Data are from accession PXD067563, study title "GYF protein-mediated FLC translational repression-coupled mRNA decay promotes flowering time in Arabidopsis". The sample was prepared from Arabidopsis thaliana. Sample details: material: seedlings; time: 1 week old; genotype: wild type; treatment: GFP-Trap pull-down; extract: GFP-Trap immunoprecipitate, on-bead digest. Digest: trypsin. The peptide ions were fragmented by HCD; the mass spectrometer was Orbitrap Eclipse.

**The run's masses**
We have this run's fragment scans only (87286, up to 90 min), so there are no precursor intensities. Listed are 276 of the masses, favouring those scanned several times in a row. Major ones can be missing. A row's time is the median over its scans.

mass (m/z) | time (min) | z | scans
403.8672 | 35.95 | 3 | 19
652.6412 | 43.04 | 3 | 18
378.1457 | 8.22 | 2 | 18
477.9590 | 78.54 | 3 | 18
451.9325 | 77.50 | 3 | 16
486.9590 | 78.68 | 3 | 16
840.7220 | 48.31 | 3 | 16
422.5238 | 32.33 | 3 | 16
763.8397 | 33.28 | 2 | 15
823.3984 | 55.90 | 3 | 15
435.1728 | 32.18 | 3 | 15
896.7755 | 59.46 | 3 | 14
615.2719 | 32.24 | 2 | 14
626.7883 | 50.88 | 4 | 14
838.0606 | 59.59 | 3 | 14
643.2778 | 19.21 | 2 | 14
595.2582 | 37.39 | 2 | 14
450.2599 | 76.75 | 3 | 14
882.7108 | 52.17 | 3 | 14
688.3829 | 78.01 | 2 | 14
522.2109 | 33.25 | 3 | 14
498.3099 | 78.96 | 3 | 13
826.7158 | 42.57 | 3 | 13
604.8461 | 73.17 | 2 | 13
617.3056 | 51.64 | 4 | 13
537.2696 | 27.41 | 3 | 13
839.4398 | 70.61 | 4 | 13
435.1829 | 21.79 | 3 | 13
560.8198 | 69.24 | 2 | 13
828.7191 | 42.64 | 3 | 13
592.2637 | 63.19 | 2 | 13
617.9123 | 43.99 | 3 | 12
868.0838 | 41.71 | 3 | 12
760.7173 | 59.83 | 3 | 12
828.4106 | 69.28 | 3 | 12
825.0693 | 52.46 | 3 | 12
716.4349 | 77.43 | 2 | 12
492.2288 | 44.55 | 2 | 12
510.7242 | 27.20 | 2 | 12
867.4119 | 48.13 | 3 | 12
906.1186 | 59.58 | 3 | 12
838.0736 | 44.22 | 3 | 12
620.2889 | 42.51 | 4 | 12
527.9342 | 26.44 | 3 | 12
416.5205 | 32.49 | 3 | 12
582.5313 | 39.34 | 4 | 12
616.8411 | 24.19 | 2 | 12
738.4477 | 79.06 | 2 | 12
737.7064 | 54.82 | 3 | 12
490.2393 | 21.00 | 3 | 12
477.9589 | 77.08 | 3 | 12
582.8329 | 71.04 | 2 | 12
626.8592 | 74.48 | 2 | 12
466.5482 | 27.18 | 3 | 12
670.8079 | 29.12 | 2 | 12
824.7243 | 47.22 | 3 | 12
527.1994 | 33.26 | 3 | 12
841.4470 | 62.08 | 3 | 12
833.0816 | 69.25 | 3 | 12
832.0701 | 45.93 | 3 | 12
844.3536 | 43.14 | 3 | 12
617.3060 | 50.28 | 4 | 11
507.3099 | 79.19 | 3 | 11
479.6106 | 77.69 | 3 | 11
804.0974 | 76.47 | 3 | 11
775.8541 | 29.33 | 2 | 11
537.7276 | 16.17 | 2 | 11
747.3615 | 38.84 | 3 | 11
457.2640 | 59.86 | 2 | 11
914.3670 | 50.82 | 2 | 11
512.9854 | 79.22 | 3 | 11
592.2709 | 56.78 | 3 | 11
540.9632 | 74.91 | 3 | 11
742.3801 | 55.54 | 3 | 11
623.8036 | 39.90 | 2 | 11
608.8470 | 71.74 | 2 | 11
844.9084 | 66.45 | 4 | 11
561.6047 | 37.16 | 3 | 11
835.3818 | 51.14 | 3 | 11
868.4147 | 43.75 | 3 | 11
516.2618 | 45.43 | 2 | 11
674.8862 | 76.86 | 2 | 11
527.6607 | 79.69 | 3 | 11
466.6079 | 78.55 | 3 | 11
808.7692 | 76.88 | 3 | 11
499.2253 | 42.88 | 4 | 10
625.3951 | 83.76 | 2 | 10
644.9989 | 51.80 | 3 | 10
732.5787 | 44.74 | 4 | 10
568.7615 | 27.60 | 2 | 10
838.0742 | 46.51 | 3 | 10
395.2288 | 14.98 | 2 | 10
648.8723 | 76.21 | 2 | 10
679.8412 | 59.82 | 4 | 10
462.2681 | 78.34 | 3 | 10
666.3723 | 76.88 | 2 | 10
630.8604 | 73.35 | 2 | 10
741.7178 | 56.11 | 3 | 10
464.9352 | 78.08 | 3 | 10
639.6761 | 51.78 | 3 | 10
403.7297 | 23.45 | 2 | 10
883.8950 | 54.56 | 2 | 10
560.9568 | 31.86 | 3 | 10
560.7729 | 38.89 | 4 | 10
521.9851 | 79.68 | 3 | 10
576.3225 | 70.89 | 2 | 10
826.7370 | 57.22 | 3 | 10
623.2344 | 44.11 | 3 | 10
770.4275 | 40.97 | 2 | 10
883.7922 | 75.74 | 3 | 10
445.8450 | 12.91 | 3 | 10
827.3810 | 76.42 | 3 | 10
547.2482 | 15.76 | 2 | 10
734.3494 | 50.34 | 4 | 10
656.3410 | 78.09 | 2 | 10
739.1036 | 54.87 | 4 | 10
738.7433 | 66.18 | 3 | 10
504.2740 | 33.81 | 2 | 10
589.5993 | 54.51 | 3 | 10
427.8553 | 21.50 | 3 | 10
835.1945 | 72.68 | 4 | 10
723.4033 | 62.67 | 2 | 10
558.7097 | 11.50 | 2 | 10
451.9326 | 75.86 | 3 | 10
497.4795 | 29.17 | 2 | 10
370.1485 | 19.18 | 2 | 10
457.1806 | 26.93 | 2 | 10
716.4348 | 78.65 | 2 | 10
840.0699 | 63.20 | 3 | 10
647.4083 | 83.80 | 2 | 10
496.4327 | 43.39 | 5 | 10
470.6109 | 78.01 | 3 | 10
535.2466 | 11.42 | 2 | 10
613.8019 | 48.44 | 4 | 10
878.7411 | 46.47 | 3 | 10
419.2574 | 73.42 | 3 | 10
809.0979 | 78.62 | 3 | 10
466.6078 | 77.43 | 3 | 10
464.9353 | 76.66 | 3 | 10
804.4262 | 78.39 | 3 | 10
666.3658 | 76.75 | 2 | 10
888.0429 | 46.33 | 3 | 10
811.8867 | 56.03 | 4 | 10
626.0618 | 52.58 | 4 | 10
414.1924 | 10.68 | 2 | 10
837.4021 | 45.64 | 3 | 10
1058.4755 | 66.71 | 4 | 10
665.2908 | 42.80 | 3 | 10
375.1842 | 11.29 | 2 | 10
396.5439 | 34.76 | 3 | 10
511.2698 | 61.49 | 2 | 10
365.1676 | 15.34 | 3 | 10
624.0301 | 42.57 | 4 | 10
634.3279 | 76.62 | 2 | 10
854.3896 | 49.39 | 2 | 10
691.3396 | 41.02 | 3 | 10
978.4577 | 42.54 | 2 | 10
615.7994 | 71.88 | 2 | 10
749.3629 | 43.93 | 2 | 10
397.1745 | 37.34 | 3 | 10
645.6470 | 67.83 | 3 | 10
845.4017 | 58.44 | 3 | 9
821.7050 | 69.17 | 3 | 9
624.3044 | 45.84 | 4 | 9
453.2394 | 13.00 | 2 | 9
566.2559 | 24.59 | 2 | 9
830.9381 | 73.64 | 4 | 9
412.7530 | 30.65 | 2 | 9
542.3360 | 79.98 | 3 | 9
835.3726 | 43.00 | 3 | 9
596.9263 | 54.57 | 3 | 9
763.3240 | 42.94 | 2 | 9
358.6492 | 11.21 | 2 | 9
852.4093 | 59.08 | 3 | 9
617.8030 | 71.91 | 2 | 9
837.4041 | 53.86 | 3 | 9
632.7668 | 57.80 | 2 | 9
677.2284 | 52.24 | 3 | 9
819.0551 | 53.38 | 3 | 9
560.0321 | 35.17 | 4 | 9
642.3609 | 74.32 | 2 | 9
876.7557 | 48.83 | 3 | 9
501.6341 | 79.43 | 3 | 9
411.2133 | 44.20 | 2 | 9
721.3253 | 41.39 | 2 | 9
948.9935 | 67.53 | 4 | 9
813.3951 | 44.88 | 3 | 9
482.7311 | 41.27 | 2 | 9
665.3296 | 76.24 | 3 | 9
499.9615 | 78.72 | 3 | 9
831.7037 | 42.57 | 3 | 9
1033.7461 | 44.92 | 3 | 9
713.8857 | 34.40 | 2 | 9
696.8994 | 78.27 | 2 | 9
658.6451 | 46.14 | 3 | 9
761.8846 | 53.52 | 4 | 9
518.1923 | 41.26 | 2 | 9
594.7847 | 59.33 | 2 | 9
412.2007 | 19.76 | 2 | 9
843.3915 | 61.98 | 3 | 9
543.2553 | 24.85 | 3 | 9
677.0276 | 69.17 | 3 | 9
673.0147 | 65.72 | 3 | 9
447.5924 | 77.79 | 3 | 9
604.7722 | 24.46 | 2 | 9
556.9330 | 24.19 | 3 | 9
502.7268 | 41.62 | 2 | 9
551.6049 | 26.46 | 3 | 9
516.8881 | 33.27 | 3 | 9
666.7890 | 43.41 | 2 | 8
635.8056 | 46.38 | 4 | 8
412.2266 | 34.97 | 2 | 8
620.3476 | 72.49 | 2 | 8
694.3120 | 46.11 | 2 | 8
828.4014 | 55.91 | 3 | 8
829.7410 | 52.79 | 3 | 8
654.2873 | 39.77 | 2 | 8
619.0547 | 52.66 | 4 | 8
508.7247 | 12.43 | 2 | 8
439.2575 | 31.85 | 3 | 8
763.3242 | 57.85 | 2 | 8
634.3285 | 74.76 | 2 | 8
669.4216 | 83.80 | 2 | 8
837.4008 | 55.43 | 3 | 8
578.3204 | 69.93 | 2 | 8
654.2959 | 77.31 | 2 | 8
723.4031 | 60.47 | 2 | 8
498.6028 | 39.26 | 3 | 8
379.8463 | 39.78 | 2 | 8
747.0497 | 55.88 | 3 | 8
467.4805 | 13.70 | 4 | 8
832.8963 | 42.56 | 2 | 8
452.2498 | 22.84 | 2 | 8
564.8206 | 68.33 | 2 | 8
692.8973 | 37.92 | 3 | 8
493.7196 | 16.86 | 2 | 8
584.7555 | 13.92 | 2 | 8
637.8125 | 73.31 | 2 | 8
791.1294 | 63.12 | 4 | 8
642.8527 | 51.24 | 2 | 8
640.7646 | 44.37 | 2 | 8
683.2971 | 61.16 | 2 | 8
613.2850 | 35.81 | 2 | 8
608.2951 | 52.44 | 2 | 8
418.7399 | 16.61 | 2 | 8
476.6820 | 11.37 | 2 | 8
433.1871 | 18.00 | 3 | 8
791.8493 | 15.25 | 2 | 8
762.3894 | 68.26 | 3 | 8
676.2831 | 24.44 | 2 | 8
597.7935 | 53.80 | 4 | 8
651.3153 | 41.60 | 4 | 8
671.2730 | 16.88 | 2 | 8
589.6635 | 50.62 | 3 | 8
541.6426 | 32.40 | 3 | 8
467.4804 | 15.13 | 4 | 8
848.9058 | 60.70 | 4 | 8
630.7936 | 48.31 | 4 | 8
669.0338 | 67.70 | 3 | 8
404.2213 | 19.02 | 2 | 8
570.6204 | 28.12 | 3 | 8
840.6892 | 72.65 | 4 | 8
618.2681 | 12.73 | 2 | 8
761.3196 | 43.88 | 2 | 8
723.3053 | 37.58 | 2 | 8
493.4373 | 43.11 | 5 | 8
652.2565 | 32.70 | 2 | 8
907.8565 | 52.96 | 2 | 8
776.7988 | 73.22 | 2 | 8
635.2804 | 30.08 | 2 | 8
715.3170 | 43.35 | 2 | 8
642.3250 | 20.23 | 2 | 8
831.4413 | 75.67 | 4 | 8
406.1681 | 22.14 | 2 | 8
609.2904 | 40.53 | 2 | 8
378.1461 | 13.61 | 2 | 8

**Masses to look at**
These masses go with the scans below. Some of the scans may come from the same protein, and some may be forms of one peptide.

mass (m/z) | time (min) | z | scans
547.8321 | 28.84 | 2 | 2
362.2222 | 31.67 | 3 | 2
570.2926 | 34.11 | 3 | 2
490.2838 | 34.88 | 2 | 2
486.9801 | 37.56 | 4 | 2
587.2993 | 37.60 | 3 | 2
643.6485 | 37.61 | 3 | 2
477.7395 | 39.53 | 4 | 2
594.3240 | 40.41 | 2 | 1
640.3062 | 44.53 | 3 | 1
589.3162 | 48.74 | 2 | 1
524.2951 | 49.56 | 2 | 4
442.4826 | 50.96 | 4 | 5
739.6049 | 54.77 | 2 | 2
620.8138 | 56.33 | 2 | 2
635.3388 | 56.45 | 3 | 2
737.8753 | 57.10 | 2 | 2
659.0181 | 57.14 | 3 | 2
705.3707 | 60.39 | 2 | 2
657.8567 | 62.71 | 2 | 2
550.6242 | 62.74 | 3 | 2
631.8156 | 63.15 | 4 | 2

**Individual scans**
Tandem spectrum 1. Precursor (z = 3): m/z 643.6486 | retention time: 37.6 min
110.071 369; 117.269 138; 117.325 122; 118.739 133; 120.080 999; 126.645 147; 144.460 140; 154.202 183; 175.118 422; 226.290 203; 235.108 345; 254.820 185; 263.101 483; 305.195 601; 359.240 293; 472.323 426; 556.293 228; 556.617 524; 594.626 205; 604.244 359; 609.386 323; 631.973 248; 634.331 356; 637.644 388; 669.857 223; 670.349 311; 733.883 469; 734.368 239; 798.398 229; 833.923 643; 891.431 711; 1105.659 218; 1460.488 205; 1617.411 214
Labelled peaks: no assignments
Suggested sequence: unidentified

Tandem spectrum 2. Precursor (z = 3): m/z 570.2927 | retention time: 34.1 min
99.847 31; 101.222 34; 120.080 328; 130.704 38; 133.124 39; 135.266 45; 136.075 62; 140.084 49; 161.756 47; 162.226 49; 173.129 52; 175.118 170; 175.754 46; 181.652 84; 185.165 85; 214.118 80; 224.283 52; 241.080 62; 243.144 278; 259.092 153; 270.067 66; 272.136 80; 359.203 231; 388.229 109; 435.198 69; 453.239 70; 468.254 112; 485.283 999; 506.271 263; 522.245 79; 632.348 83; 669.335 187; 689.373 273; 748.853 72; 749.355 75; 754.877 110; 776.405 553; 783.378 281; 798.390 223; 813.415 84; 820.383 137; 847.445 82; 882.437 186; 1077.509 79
Labelled peaks: 175.118: y1 +R; 506.271: y4 +VMT; 1077.509: y10; 798.390: y15^2; 485.283: b5; 243.144: b5^2; 632.348: b6 +F; 453.239: b9^2 +MAA; 468.254: b5-NH3; 214.118: int NV; 120.080: imm F
Suggested sequence: LGTGRFMAASPNVMTR [0.90]
Source protein: Uncharacterized protein (At1g23790, A0A178W8R5)

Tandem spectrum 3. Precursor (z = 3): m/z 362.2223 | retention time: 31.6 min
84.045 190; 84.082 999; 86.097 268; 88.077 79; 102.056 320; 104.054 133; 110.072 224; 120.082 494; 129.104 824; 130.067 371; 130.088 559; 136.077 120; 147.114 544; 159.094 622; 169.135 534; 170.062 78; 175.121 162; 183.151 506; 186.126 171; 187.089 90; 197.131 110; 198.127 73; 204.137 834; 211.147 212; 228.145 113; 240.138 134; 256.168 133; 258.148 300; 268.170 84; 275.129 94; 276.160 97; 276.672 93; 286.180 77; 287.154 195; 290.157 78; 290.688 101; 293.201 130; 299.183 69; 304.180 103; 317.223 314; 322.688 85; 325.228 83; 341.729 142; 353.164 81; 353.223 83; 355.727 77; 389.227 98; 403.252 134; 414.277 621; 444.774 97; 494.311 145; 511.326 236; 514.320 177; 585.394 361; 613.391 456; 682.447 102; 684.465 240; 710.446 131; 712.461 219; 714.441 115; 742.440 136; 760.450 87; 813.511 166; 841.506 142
Labelled peaks: 147.114: y1 +K; 276.160: y2 +E; 444.774: y7^2; 494.311: y8^2 +V; 197.131: b2 +PV; 299.183: b5^2 +FRP; 710.446: b6 +L; 355.727: b6^2; 129.104: y1-H2O; 130.088: y1-NH3; 258.148: y2-H2O; 130.067: y2-NH3^2; 169.135: a2; 682.447: a6; 403.252: int VFR; 514.320: int FRPL; 84.045: imm E-H2O; 84.082: imm K-NH3; 86.097: imm L/I; 102.056: imm E; 120.082: imm F
Suggested sequence: PVFRPLVEK [0.99]
Source protein: L-ascorbate peroxidase 1, cytosolic (APX1, Q05431)

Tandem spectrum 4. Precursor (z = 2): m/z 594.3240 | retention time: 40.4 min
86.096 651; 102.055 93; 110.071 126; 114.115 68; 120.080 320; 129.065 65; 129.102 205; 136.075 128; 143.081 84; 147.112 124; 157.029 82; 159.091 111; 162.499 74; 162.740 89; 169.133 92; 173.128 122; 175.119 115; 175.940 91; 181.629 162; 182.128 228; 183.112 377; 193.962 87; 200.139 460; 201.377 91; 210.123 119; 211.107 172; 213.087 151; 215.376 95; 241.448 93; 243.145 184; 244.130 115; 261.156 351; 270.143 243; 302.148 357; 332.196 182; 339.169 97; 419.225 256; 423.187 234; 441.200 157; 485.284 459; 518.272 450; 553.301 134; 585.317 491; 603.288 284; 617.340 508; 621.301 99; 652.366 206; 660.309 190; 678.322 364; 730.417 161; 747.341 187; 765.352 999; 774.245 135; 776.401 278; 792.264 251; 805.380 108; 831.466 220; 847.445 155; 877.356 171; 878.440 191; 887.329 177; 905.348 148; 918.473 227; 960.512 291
Labelled peaks: 147.112: y1 +K; 261.156: y2 +N; 332.196: y3 +A; 518.272: y4 +W; 617.340: y5 +V; 730.417: y6 +I; 831.466: y7 +T; 960.512: y8 +E; 129.102: y1-H2O; 243.145: y2-H2O; 244.130: y2-NH3; 210.123: b2-H2O; 211.107: b2-NH3; 339.169: b3-H2O; 441.200: b4-NH3; 553.301: b5-H2O; 652.366: b6-H2O; 200.139: a2; 585.317: precursor-H2O^2; 86.096: imm L/I; 102.055: imm E; 159.091: imm W
Suggested sequence: QVETIVWANK [0.99]
Source protein: Protein AIG2 A (AIG2A, P54121)

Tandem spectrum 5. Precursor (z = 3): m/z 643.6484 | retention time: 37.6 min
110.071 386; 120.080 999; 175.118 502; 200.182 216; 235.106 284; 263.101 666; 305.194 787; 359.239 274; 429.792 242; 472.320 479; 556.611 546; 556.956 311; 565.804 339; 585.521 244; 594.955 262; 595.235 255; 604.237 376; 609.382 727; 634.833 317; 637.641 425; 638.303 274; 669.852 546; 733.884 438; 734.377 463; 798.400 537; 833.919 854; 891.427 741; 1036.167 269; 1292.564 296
Labelled peaks: no assignments
Suggested sequence: no confident match

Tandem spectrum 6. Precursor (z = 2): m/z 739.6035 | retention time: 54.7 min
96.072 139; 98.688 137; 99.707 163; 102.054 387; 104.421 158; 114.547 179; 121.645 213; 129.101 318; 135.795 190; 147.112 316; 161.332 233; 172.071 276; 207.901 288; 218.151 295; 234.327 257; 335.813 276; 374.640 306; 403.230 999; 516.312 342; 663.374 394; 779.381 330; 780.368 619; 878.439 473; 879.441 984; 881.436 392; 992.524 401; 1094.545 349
Labelled peaks: no assignments
Suggested sequence: no reliable match

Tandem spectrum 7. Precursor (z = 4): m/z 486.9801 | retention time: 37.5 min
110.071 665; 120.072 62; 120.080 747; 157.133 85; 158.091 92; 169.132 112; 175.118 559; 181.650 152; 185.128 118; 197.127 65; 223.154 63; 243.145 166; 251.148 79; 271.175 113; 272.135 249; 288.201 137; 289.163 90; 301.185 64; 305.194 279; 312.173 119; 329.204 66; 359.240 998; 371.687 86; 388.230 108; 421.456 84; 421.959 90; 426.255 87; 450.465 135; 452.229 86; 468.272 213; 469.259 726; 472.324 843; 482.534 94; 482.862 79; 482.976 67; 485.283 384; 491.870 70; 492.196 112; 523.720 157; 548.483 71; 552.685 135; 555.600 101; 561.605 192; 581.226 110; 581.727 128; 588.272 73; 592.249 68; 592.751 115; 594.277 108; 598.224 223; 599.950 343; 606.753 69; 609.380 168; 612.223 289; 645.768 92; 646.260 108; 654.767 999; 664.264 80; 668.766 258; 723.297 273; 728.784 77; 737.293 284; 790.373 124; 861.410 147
Labelled peaks: no assignments
Suggested sequence: unidentified

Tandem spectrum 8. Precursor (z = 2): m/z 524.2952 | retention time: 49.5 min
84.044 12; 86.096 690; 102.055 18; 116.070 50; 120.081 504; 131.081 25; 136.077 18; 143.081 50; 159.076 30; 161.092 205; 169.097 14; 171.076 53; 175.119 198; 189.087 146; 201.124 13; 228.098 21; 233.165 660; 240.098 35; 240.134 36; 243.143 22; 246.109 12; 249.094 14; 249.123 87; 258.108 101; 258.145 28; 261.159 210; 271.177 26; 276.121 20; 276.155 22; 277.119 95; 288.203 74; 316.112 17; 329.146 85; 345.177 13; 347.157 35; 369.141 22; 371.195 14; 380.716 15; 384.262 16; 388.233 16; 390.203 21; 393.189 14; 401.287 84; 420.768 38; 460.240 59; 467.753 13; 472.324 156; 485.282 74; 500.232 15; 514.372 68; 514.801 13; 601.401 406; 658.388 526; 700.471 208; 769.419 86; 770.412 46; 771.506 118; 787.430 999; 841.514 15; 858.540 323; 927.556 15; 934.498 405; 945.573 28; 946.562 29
Labelled peaks: 175.119: y1 +R; 288.203: y2 +L; 401.287: y3 +L; 472.324: y4 +A; 658.388: y6 +GE; 787.430: y7 +E; 934.498: y8 +F; 467.753: y8^2; 261.159: b2 +IF; 390.203: b3 +E; 271.177: y2-NH3; 384.262: y3-NH3; 769.419: y7-H2O; 233.165: a2; 240.098: int GEA-H2O; 249.123: int FE-CO; 258.108: int GEA; 277.119: int FE; 316.112: int EGE; 371.195: int GEAL; 84.044: imm E-H2O; 86.096: imm L/I; 102.055: imm E; 120.081: imm F
Suggested sequence: IFEGEALLR [0.99]
Source protein: Small ribosomal subunit protein uS4z (RPS9B, Q9LXG1) (or a close relative)
Probable co-eluting peptide: TSSAVSLILR/2 at m/z 523.81, with 189.087: b2; 276.121: b3; 347.157: b4; 514.372: y4; 601.401: y5; 700.471: y6; 771.506: y7; 858.540: y8; 945.573: y9

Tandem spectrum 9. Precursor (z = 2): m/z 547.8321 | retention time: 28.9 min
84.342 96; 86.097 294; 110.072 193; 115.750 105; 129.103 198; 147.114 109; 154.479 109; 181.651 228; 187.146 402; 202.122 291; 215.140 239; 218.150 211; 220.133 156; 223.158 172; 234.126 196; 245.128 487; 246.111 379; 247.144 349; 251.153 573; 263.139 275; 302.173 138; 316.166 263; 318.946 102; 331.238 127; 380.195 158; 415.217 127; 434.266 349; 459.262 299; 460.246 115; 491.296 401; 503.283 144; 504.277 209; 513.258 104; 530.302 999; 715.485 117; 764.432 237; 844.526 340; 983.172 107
Labelled peaks: 147.114: y1 +K; 218.150: y2 +A; 331.238: y3 +I; 715.485: y7; 844.526: y8 +E; 491.296: y9^2 +H; 251.153: b2 +LH; 380.195: b3 +E; 764.432: b7; 129.103: y1-H2O; 223.158: a2; 86.097: imm L/I; 110.072: imm H
Suggested sequence: LHETALVIAK [0.99]
Source protein: PfkB-like carbohydrate kinase family protein (At4g28706, F4JM15)

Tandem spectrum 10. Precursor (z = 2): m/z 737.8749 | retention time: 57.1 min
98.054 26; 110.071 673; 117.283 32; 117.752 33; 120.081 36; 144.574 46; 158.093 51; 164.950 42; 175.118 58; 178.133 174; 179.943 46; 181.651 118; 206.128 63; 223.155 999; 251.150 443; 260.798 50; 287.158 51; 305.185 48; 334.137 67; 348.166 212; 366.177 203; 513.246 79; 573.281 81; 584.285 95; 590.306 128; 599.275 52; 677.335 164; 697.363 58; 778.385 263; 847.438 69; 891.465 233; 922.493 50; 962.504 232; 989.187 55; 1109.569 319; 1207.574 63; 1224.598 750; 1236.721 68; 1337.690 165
Labelled peaks: 175.118: y1 +R; 590.306: y6; 677.335: y7 +S; 778.385: y8 +T; 891.465: y9 +L; 962.504: y10 +A; 1109.569: y11 +F; 1224.598: y12 +D; 1337.690: y13 +I; 251.150: b2 +HI; 366.177: b3 +D; 513.246: b4 +F; 584.285: b5 +A; 697.363: b6 +L; 158.093: y1-NH3; 573.281: y6-NH3; 1207.574: y12-NH3; 348.166: b3-H2O; 223.155: a2; 334.137: int DFA; 110.071: imm H; 120.081: imm F
Suggested sequence: HIDFALTSPFGGGR [0.99]
Source protein: Small ribosomal subunit protein uS4z (RPS9B, Q9LXG1)

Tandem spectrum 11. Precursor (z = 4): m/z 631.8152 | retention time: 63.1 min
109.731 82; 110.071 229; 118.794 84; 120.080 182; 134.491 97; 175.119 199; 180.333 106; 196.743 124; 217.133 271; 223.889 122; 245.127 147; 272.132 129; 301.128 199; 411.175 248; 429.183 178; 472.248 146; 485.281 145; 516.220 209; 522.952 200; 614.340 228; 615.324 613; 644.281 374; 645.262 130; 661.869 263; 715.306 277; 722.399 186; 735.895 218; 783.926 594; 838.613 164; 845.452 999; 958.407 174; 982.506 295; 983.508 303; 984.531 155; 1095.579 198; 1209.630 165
Labelled peaks: 175.119: y1 +R; 845.452: y7; 982.506: y8 +H; 1095.579: y9 +L; 1209.630: y10 +N; 661.869: y11^2 +L; 783.926: y13^2 +PF; 522.952: y13^3; 301.128: b2 +HY; 429.183: b3 +Q; 516.220: b4 +S; 644.281: b5 +Q; 715.306: b6 +A; 958.407: b8 +QD; 245.127: y4-NH3^2; 411.175: b3-H2O; 722.399: int PFLNLH; 110.071: imm H; 120.080: imm F; 983.508: y8+i
Suggested sequence: HYQSQAQDPFLNLHPEISMLR [0.99]
Source protein: Cell division protein FtsZ homolog 2-1, chloroplastic (FTSZ2-1, O82533)

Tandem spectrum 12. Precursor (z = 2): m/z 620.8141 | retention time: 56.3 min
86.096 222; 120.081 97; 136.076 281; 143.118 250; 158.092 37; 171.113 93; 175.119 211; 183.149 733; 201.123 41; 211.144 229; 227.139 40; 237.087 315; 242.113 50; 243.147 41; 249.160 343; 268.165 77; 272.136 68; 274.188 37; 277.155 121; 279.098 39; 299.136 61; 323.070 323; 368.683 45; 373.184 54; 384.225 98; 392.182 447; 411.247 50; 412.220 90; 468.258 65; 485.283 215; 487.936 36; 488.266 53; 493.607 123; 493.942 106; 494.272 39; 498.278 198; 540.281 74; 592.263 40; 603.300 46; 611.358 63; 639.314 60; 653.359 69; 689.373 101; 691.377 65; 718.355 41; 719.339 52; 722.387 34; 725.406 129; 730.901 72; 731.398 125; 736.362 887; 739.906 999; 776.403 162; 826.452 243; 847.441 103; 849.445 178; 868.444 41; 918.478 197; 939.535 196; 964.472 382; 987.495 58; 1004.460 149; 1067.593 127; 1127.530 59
Labelled peaks: 175.119: y1 +R; 639.314: y5; 736.362: y6 +P; 368.683: y6^2; 849.445: y7 +L; 964.472: y8 +D; 1127.530: y9 +Y; 277.155: b2 +LY; 392.182: b3 +D; 158.092: y1-NH3; 718.355: y6-H2O; 719.339: y6-NH3; 249.160: a2; 86.096: imm L/I; 120.081: imm F; 136.076: imm Y
Suggested sequence: LYDLPSFTER [0.99]
Source protein: C3H1-type domain-containing protein (AXX17_At5g50850, A0A178UQQ6)
Probable co-eluting peptide: AVPIPGSGLQLTNISHVR/3 at m/z 620.35, with 171.113: b2; 268.165: b3; 274.188: y2; 411.247: y3; 498.278: y4; 611.358: y5; 725.406: y6; 826.452: y7; 939.535: y8; 1067.593: y9

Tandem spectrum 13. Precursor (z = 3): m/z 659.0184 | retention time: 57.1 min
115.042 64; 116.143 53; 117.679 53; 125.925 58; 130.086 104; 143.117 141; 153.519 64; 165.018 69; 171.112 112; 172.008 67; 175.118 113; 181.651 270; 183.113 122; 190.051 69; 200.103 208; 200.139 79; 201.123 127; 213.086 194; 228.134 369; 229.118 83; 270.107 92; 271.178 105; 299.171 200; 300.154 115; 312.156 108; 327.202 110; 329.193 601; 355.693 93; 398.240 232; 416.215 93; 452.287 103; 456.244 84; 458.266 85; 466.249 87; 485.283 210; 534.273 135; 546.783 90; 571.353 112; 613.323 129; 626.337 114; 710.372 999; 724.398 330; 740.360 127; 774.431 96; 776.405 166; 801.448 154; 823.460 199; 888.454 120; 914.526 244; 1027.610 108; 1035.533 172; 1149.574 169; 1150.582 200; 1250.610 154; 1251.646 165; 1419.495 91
Labelled peaks: 175.118: y1 +R; 329.193: y3 +PG; 466.249: y4 +H; 613.323: y5 +F; 710.372: y6 +P; 355.693: y6^2; 823.460: y7 +I; 1035.533: y9 +PD; 546.783: y10^2 +G; 1149.574: y11 +G; 1250.610: y12 +T; 228.134: b3 +AGV; 327.202: b4 +V; 398.240: b5 +A; 200.139: a3; 143.117: int VA-CO; 171.112: int VA; 183.113: int VT-H2O; 201.123: int VT; 213.086: int PD; 229.118: int VE; 270.107: int GPD; 300.154: int AVE; 1150.582: y11+i
Suggested sequence: AGVVAVEVTGGPDIPFHPGR [0.99]
Source protein: L-ascorbate peroxidase 1, cytosolic (APX1, Q05431)

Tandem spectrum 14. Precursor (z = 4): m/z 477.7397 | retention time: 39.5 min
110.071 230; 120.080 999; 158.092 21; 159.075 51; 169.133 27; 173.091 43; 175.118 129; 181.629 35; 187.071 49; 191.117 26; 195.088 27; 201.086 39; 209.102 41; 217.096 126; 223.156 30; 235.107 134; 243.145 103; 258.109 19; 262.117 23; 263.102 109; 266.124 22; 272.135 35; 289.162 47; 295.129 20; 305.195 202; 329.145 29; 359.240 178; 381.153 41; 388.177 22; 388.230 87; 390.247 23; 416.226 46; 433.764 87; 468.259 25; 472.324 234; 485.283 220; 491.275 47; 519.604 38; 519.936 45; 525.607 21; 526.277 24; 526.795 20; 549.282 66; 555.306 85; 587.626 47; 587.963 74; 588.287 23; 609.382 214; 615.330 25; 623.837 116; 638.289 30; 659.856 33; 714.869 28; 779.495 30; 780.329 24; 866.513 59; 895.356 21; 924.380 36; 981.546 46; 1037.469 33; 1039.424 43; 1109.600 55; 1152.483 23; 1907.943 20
Labelled peaks: 175.118: y1 +R; 359.240: y3 +AL; 472.324: y4 +I; 609.382: y5 +H; 305.195: y5^2; 390.247: y7^2 +GI; 866.513: y8 +S; 433.764: y8^2; 981.546: y9 +N[Deamidated]; 491.275: y9^2; 526.795: y10^2 +A; 1109.600: y11 +G; 555.306: y11^2; 623.837: y12^2 +H; 416.226: y12^3; 525.607: y15^3 +EQA; 549.282: y16^3 +A; 587.626: y17^3 +D; 263.102: b2 +FD; 158.092: y1-NH3; 714.869: y14-NH3^2; 235.107: a2; 1907.943: precursor; 159.075: int DA-CO; 173.091: int AE-CO; 187.071: int DA; 195.088: int HG; 201.086: int AE; 209.102: int AH; 258.109: int EQ; 266.124: int AHG; 329.145: int AEQ; 381.153: int HGAN[Deamidated]; 110.071: imm H; 120.080: imm F; 587.963: y17^3+i
Suggested sequence: FDAEQAHGAN[Deamidated]SGIHIALR [0.99]
Source protein: L-ascorbate peroxidase 1, cytosolic (APX1, Q05431)

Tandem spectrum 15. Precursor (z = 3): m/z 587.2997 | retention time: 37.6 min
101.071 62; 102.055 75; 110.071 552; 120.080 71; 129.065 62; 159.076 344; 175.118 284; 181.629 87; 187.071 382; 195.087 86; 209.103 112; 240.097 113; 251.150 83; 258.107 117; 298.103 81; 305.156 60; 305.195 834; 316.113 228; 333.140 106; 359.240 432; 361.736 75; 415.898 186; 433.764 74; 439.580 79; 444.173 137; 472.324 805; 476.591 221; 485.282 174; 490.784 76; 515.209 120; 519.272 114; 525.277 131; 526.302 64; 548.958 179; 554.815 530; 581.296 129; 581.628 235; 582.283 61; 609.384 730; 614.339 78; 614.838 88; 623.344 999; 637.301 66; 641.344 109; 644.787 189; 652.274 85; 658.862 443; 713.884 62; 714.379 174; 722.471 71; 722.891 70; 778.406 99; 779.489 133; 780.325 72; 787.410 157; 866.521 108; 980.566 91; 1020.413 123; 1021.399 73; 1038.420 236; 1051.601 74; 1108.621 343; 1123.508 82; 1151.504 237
Relative to scan 14, this peptide measures about 148.05 Da lighter. The peaks in common include that scan's y1, y3, y4, y5, y5^2, y8 and y8^2.
Labelled peaks: 175.118: y1 +R; 359.240: y3 +AL; 472.324: y4 +I; 609.384: y5 +H; 305.195: y5^2; 722.471: y6 +I; 361.736: y6^2; 779.489: y7 +G; 866.521: y8 +S; 433.764: y8^2; 980.566: y9 +N; 490.784: y9^2; 1051.601: y10 +A; 526.302: y10^2; 1108.621: y11 +G; 554.815: y11^2; 623.344: y12^2 +H; 658.862: y13^2 +A; 722.891: y14^2 +Q; 787.410: y15^2 +E; 525.277: y15^3; 548.958: y16^3 +A; 187.071: b2 +DA; 316.113: b3 +E; 444.173: b4 +Q; 515.209: b5 +A; 652.274: b6 +H; 780.325: b8 +GA; 1038.420: b11 +NSG; 1151.504: b12 +I; 644.787: b13^2 +H; 614.339: y12-H2O^2; 614.838: y12-NH3^2; 713.884: y14-H2O^2; 714.379: y14-NH3^2; 778.406: y15-H2O^2; 298.103: b3-H2O; 1020.413: b11-H2O; 1021.399: b11-NH3; 159.076: a2; 1123.508: a12; 581.296: precursor-H2O^3; 581.628: precursor-NH3^3; 129.065: int GA; 195.087: int HG; 209.103: int AH; 240.097: int EQ-H2O; 251.150: int IH; 258.107: int EQ; 101.071: imm Q; 102.055: imm E; 110.071: imm H
Suggested sequence: DAEQAHGANSGIHIALR [0.99]
Source protein: L-ascorbate peroxidase 1, cytosolic (APX1, Q05431)

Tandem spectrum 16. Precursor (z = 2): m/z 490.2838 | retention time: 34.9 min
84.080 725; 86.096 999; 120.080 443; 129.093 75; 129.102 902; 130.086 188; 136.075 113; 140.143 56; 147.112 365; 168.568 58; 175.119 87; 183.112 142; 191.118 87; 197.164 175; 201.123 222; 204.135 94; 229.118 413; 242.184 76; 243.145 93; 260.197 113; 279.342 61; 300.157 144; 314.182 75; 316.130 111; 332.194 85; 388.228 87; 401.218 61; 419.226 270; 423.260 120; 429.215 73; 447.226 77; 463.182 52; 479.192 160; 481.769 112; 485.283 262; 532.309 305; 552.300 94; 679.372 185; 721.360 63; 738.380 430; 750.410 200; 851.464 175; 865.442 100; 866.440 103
Labelled peaks: 147.112: y1 +K; 260.197: y2 +I; 423.260: y3 +Y; 552.300: y4 +E; 738.380: y5 +W; 851.464: y6 +I; 242.184: b2 +KI; 129.102: y1-H2O; 130.086: y1-NH3; 721.360: y5-NH3; 481.769: precursor-NH3^2; 429.215: int IWE; 479.192: int WEY; 84.080: imm K-NH3; 86.096: imm L/I; 136.075: imm Y
Suggested sequence: KIWEYIK [0.99]
Source protein: hypothetical protein (At2g35605, A0A178VYP2)
Probable co-eluting peptide: LDAFLSQGK/2 at m/z 489.77, with 204.135: y2; 229.118: b2; 300.157: b3; 332.194: y3; 419.226: y4; 447.226: b4; 532.309: y5; 679.372: y6; 750.410: y7; 865.442: y8

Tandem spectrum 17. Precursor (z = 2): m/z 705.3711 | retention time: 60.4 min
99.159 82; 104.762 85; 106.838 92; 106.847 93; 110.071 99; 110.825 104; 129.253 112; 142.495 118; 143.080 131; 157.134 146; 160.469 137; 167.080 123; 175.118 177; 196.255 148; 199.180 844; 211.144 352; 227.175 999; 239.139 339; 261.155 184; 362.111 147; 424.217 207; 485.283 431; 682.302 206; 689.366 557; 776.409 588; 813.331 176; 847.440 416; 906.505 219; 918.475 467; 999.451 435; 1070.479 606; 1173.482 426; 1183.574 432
Labelled peaks: 261.155: y2 +NK; 424.217: y3 +Y; 682.302: y5 +EE; 813.331: y6 +M; 999.451: y8 +SV; 1070.479: y9 +A; 1183.574: y10 +I; 227.175: b2 +IL; 199.180: a2
Suggested sequence: ILIASVMEEYNK [0.99]
Source protein: Dihydropyrimidine dehydrogenase (NADP(+)), chloroplastic (PYD1, Q9LVI9)

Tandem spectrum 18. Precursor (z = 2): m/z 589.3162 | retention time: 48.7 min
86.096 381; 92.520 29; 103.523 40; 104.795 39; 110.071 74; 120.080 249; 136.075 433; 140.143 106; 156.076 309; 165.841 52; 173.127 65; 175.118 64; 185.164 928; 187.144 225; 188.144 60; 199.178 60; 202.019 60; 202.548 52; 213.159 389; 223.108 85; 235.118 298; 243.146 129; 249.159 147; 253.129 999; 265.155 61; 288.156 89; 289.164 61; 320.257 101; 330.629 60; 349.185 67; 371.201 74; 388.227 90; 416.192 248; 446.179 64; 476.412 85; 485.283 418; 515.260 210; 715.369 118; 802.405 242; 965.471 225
Labelled peaks: 156.076: y1 +H; 253.129: y2 +P; 416.192: y3 +Y; 515.260: y4 +V; 715.369: y6 +SI; 802.405: y7 +S; 965.471: y8 +Y; 213.159: b2 +VL; 235.118: y2-H2O; 349.185: y6-H2O^2; 185.164: a2; 288.156: int SSI; 86.096: imm L/I; 110.071: imm H; 136.075: imm Y
Suggested sequence: VLYSSIVYPH [0.99]
Source protein: Soluble inorganic pyrophosphatase 2 (PPA2, P21216)

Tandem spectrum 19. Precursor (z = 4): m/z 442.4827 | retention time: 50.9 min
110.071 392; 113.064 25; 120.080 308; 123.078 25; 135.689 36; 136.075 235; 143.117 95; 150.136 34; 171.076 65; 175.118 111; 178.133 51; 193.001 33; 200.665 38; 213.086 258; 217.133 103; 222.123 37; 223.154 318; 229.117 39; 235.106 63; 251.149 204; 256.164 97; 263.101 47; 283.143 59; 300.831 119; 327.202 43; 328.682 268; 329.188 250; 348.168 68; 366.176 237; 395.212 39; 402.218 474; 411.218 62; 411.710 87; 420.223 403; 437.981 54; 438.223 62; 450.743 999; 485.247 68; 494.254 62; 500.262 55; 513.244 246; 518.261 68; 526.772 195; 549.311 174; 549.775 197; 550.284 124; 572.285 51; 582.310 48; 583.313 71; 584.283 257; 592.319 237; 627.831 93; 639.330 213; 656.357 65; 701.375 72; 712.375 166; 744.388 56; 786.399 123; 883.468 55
Against scan 10, this peptide measures about 292.17 Da heavier. Shared peaks include that scan's b2, b3, b4, b5 and y1.
Labelled peaks: 175.118: y1 +R; 329.188: y3 +PG; 656.357: y7; 328.682: y7^2; 402.218: y8^2 +F; 450.743: y9^2 +P; 300.831: y9^3; 494.254: y10^2 +S; 592.319: y12^2 +LT[Dehydrated]; 395.212: y12^3; 627.831: y13^2 +A; 701.375: y14^2 +F; 251.149: b2 +HI; 366.176: b3 +D; 513.244: b4 +F; 584.283: b5 +A; 582.310: y6-NH3; 639.330: y7-NH3; 786.399: y8-NH3; 485.247: y10-H2O^2; 526.772: y11-H2O^2; 583.313: y12-H2O^2; 348.168: b3-H2O; 223.154: a2; 437.981: precursor-H2O^4; 438.223: precursor-NH3^4; 171.076: int T[Dehydrated]S; 229.117: int ID; 235.106: int DF-CO; 263.101: int DF; 110.071: imm H; 120.080: imm F
Suggested sequence: HIDFALT[Dehydrated]SPFGGGRPGR [0.65] / HIDFALTS[Dehydrated]PFGGGRPGR [0.20]
Source protein: Small ribosomal subunit protein uS4z (RPS9B, Q9LXG1)

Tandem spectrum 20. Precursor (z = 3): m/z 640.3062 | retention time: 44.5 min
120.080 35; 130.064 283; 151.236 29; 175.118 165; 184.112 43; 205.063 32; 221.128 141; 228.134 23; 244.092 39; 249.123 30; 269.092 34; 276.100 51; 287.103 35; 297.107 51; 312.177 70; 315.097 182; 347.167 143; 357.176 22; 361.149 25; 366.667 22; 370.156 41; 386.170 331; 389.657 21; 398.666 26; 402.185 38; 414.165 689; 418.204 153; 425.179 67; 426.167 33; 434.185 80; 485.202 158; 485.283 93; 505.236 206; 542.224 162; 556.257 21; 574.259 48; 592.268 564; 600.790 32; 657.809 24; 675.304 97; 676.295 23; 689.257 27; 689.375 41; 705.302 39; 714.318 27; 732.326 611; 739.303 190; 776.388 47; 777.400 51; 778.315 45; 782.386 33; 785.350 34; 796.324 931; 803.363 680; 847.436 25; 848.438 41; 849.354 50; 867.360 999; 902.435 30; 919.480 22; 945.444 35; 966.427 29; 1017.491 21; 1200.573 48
Labelled peaks: 175.118: y1 +R; 312.177: y2 +H; 782.386: y6; 945.444: y7 +Y; 1200.573: y10 +PSA; 600.790: y10^2; 657.809: y11^2 +N; 249.123: b2 +TF; 221.128: a2; 120.080: imm F
Suggested sequence: TFNELNPSAYNIQDHR [0.90]
Source protein: GCN5-related N-acetyltransferase 7, chloroplastic (GNAT7, Q94AC8)

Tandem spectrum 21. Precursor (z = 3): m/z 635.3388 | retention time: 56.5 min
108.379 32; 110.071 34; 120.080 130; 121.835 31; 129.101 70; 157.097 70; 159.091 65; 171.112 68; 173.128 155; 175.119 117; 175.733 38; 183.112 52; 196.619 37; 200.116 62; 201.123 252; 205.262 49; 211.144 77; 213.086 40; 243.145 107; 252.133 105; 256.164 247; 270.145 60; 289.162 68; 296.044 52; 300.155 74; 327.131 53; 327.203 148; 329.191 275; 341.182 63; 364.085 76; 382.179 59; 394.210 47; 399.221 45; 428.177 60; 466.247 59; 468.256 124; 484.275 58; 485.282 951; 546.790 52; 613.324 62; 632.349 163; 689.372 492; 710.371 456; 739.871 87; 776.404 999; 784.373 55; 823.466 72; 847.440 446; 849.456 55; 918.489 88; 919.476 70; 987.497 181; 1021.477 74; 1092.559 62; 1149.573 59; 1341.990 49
Relative to scan 13, the neutral mass is about 71.04 Da lighter. Shared peaks include that scan's y1, y3, y4, y5, y6, y7, y10^2 and y11. Shifted by that mass: that scan's b3 to 157.097 (b2 here), b4 to 256.164 (b3 here), b5 to 327.203 (b4 here).
Labelled peaks: 175.119: y1 +R; 329.191: y3 +PG; 466.247: y4 +H; 613.324: y5 +F; 710.371: y6 +P; 823.466: y7 +I; 1092.559: y10 +GPD; 546.790: y10^2; 1149.573: y11 +G; 739.871: y14^2 +EVT; 157.097: b2 +GV; 256.164: b3 +V; 327.203: b4 +A; 129.101: a2; 300.155: int AVE; 327.131: int GGPD; 399.221: int VAVE; 110.071: imm H; 120.080: imm F
Suggested sequence: GVVAVEVTGGPDIPFHPGR [0.99]
Source protein: L-ascorbate peroxidase 1, cytosolic (APX1, Q05431)

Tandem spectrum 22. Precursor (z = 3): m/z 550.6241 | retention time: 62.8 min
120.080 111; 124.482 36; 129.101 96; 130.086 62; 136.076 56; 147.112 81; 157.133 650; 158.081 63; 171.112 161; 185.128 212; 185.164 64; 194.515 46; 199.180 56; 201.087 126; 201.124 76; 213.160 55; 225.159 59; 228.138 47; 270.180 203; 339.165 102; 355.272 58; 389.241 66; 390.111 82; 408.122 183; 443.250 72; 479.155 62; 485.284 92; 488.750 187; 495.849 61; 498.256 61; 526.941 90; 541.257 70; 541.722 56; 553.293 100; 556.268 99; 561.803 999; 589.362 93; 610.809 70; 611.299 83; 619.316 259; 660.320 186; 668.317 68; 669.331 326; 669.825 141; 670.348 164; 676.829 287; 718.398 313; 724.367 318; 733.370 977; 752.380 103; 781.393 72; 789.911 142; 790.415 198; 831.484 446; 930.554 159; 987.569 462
Labelled peaks: 147.112: y1 +K; 561.803: y9^2; 619.316: y10^2 +D; 676.829: y11^2 +D; 733.370: y12^2 +L; 789.911: y13^2 +L; 526.941: y13^3; 185.128: b2 +AL; 752.380: b13^2; 129.101: y1-H2O; 130.086: y1-NH3; 553.293: y9-NH3^2; 668.317: y11-NH3^2; 724.367: y12-H2O^2; 781.393: y13-NH3^2; 157.133: a2; 185.164: int LV-CO; 213.160: int LV; 120.080: imm F; 790.415: y13^2+i
Suggested sequence: ALLDDPVFRPLVEK plus a calcium ion in place of two protons (+37.947 Da), site not determined [0.40] / none of these [0.60]
Source protein: L-ascorbate peroxidase 1, cytosolic (APX1, Q05431), if the peptide is right

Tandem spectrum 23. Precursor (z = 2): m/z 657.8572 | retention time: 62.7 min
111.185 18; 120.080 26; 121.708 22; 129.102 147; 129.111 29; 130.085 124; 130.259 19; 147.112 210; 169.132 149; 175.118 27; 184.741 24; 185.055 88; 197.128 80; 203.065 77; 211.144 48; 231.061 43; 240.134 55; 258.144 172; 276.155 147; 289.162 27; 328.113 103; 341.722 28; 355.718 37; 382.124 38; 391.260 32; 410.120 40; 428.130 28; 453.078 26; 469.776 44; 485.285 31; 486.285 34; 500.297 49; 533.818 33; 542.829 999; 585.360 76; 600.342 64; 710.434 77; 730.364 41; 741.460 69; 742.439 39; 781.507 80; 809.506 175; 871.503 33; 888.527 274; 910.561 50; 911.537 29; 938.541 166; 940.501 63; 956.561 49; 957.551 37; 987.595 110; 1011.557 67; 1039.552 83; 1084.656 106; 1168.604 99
Against scan 3, this peptide measures about 230.05 Da heavier. Shared peaks include scan 3's y1 and y2. Moved by the same mass: that scan's b6 to 940.501 (b8 here).
Labelled peaks: 147.112: y1 +K; 276.155: y2 +E; 585.360: y5 +PLV; 741.460: y6 +R; 888.527: y7 +F; 987.595: y8 +V; 1084.656: y9 +P; 542.829: y9^2; 600.342: y10^2 +D; 231.061: b2 +DD; 328.113: b3 +P; 940.501: b8; 1039.552: b9 +V; 1168.604: b10 +E; 129.102: y1-H2O; 130.085: y1-NH3; 258.144: y2-H2O; 871.503: y7-NH3; 533.818: y9-H2O^2; 203.065: a2; 1011.557: a9; 169.132: int PV-CO; 197.128: int PV; 211.144: int PL; 500.297: int PVFR; 710.434: int PVFRPL; 120.080: imm F
Suggested sequence: DDPVFRPLVEK [0.99]
Source protein: L-ascorbate peroxidase 1, cytosolic (APX1, Q05431)

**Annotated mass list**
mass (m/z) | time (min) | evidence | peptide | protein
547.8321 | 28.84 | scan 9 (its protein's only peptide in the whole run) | LHETALVIAK | PfkB-like carbohydrate kinase family protein (F4JM15) (rests on one peptide)
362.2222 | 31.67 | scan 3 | PVFRPLVEK | APX1
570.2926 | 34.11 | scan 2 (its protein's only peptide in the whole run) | LGTGRFMAASPNVMTR | Uncharacterized protein (A0A178W8R5) (rests on one peptide)
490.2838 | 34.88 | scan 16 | KIWEYIK | hypothetical protein (A0A178VYP2)
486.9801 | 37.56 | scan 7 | unlabelled | -
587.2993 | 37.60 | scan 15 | DAEQAHGANSGIHIALR | APX1
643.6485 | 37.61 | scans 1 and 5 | unlabelled | -
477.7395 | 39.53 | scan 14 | FDAEQAHGAN[Deamidated]SGIHIALR | APX1
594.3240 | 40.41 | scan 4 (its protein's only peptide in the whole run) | QVETIVWANK | AIG2A (rests on one peptide)
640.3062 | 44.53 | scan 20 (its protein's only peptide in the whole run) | TFNELNPSAYNIQDHR | GNAT7 (rests on one peptide)
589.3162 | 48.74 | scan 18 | VLYSSIVYPH | PPA2
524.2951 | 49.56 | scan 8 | IFEGEALLR | RPS9B (or a close relative)
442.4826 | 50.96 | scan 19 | HIDFALT[Dehydrated]SPFGGGRPGR (site uncertain) | RPS9B
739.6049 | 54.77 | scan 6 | unlabelled | -
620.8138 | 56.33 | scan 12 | LYDLPSFTER | C3H1-type domain-containing protein (A0A178UQQ6)
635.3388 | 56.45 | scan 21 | GVVAVEVTGGPDIPFHPGR | APX1
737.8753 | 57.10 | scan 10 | HIDFALTSPFGGGR | RPS9B
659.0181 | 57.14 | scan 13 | AGVVAVEVTGGPDIPFHPGR | APX1
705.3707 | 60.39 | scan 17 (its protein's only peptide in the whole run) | ILIASVMEEYNK | PYD1 (rests on one peptide)
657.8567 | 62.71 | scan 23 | DDPVFRPLVEK | APX1
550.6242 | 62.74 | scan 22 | ALLDDPVFRPLVEK plus a calcium ion in place of two protons (+37.947 Da), site not determined (only a guess) | APX1, if the peptide is right
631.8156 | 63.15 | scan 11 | HYQSQAQDPFLNLHPEISMLR | FTSZ2-1

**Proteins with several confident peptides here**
- Scans 3, 13, 14, 15, 21 and 23: 6 peptides of L-ascorbate peroxidase 1, cytosolic (APX1, Q05431). These scans cover residues 62-79, 100-119 and 213-223 of its 250 residues. Scan 22 may belong here too.
- Scans 8, 10 and 19: 3 peptides of Small ribosomal subunit protein uS4z (RPS9B, Q9LXG1). These scans cover residues 72-80 and 157-173 of its 198 residues. 1 of the peptides could also come from a close relative.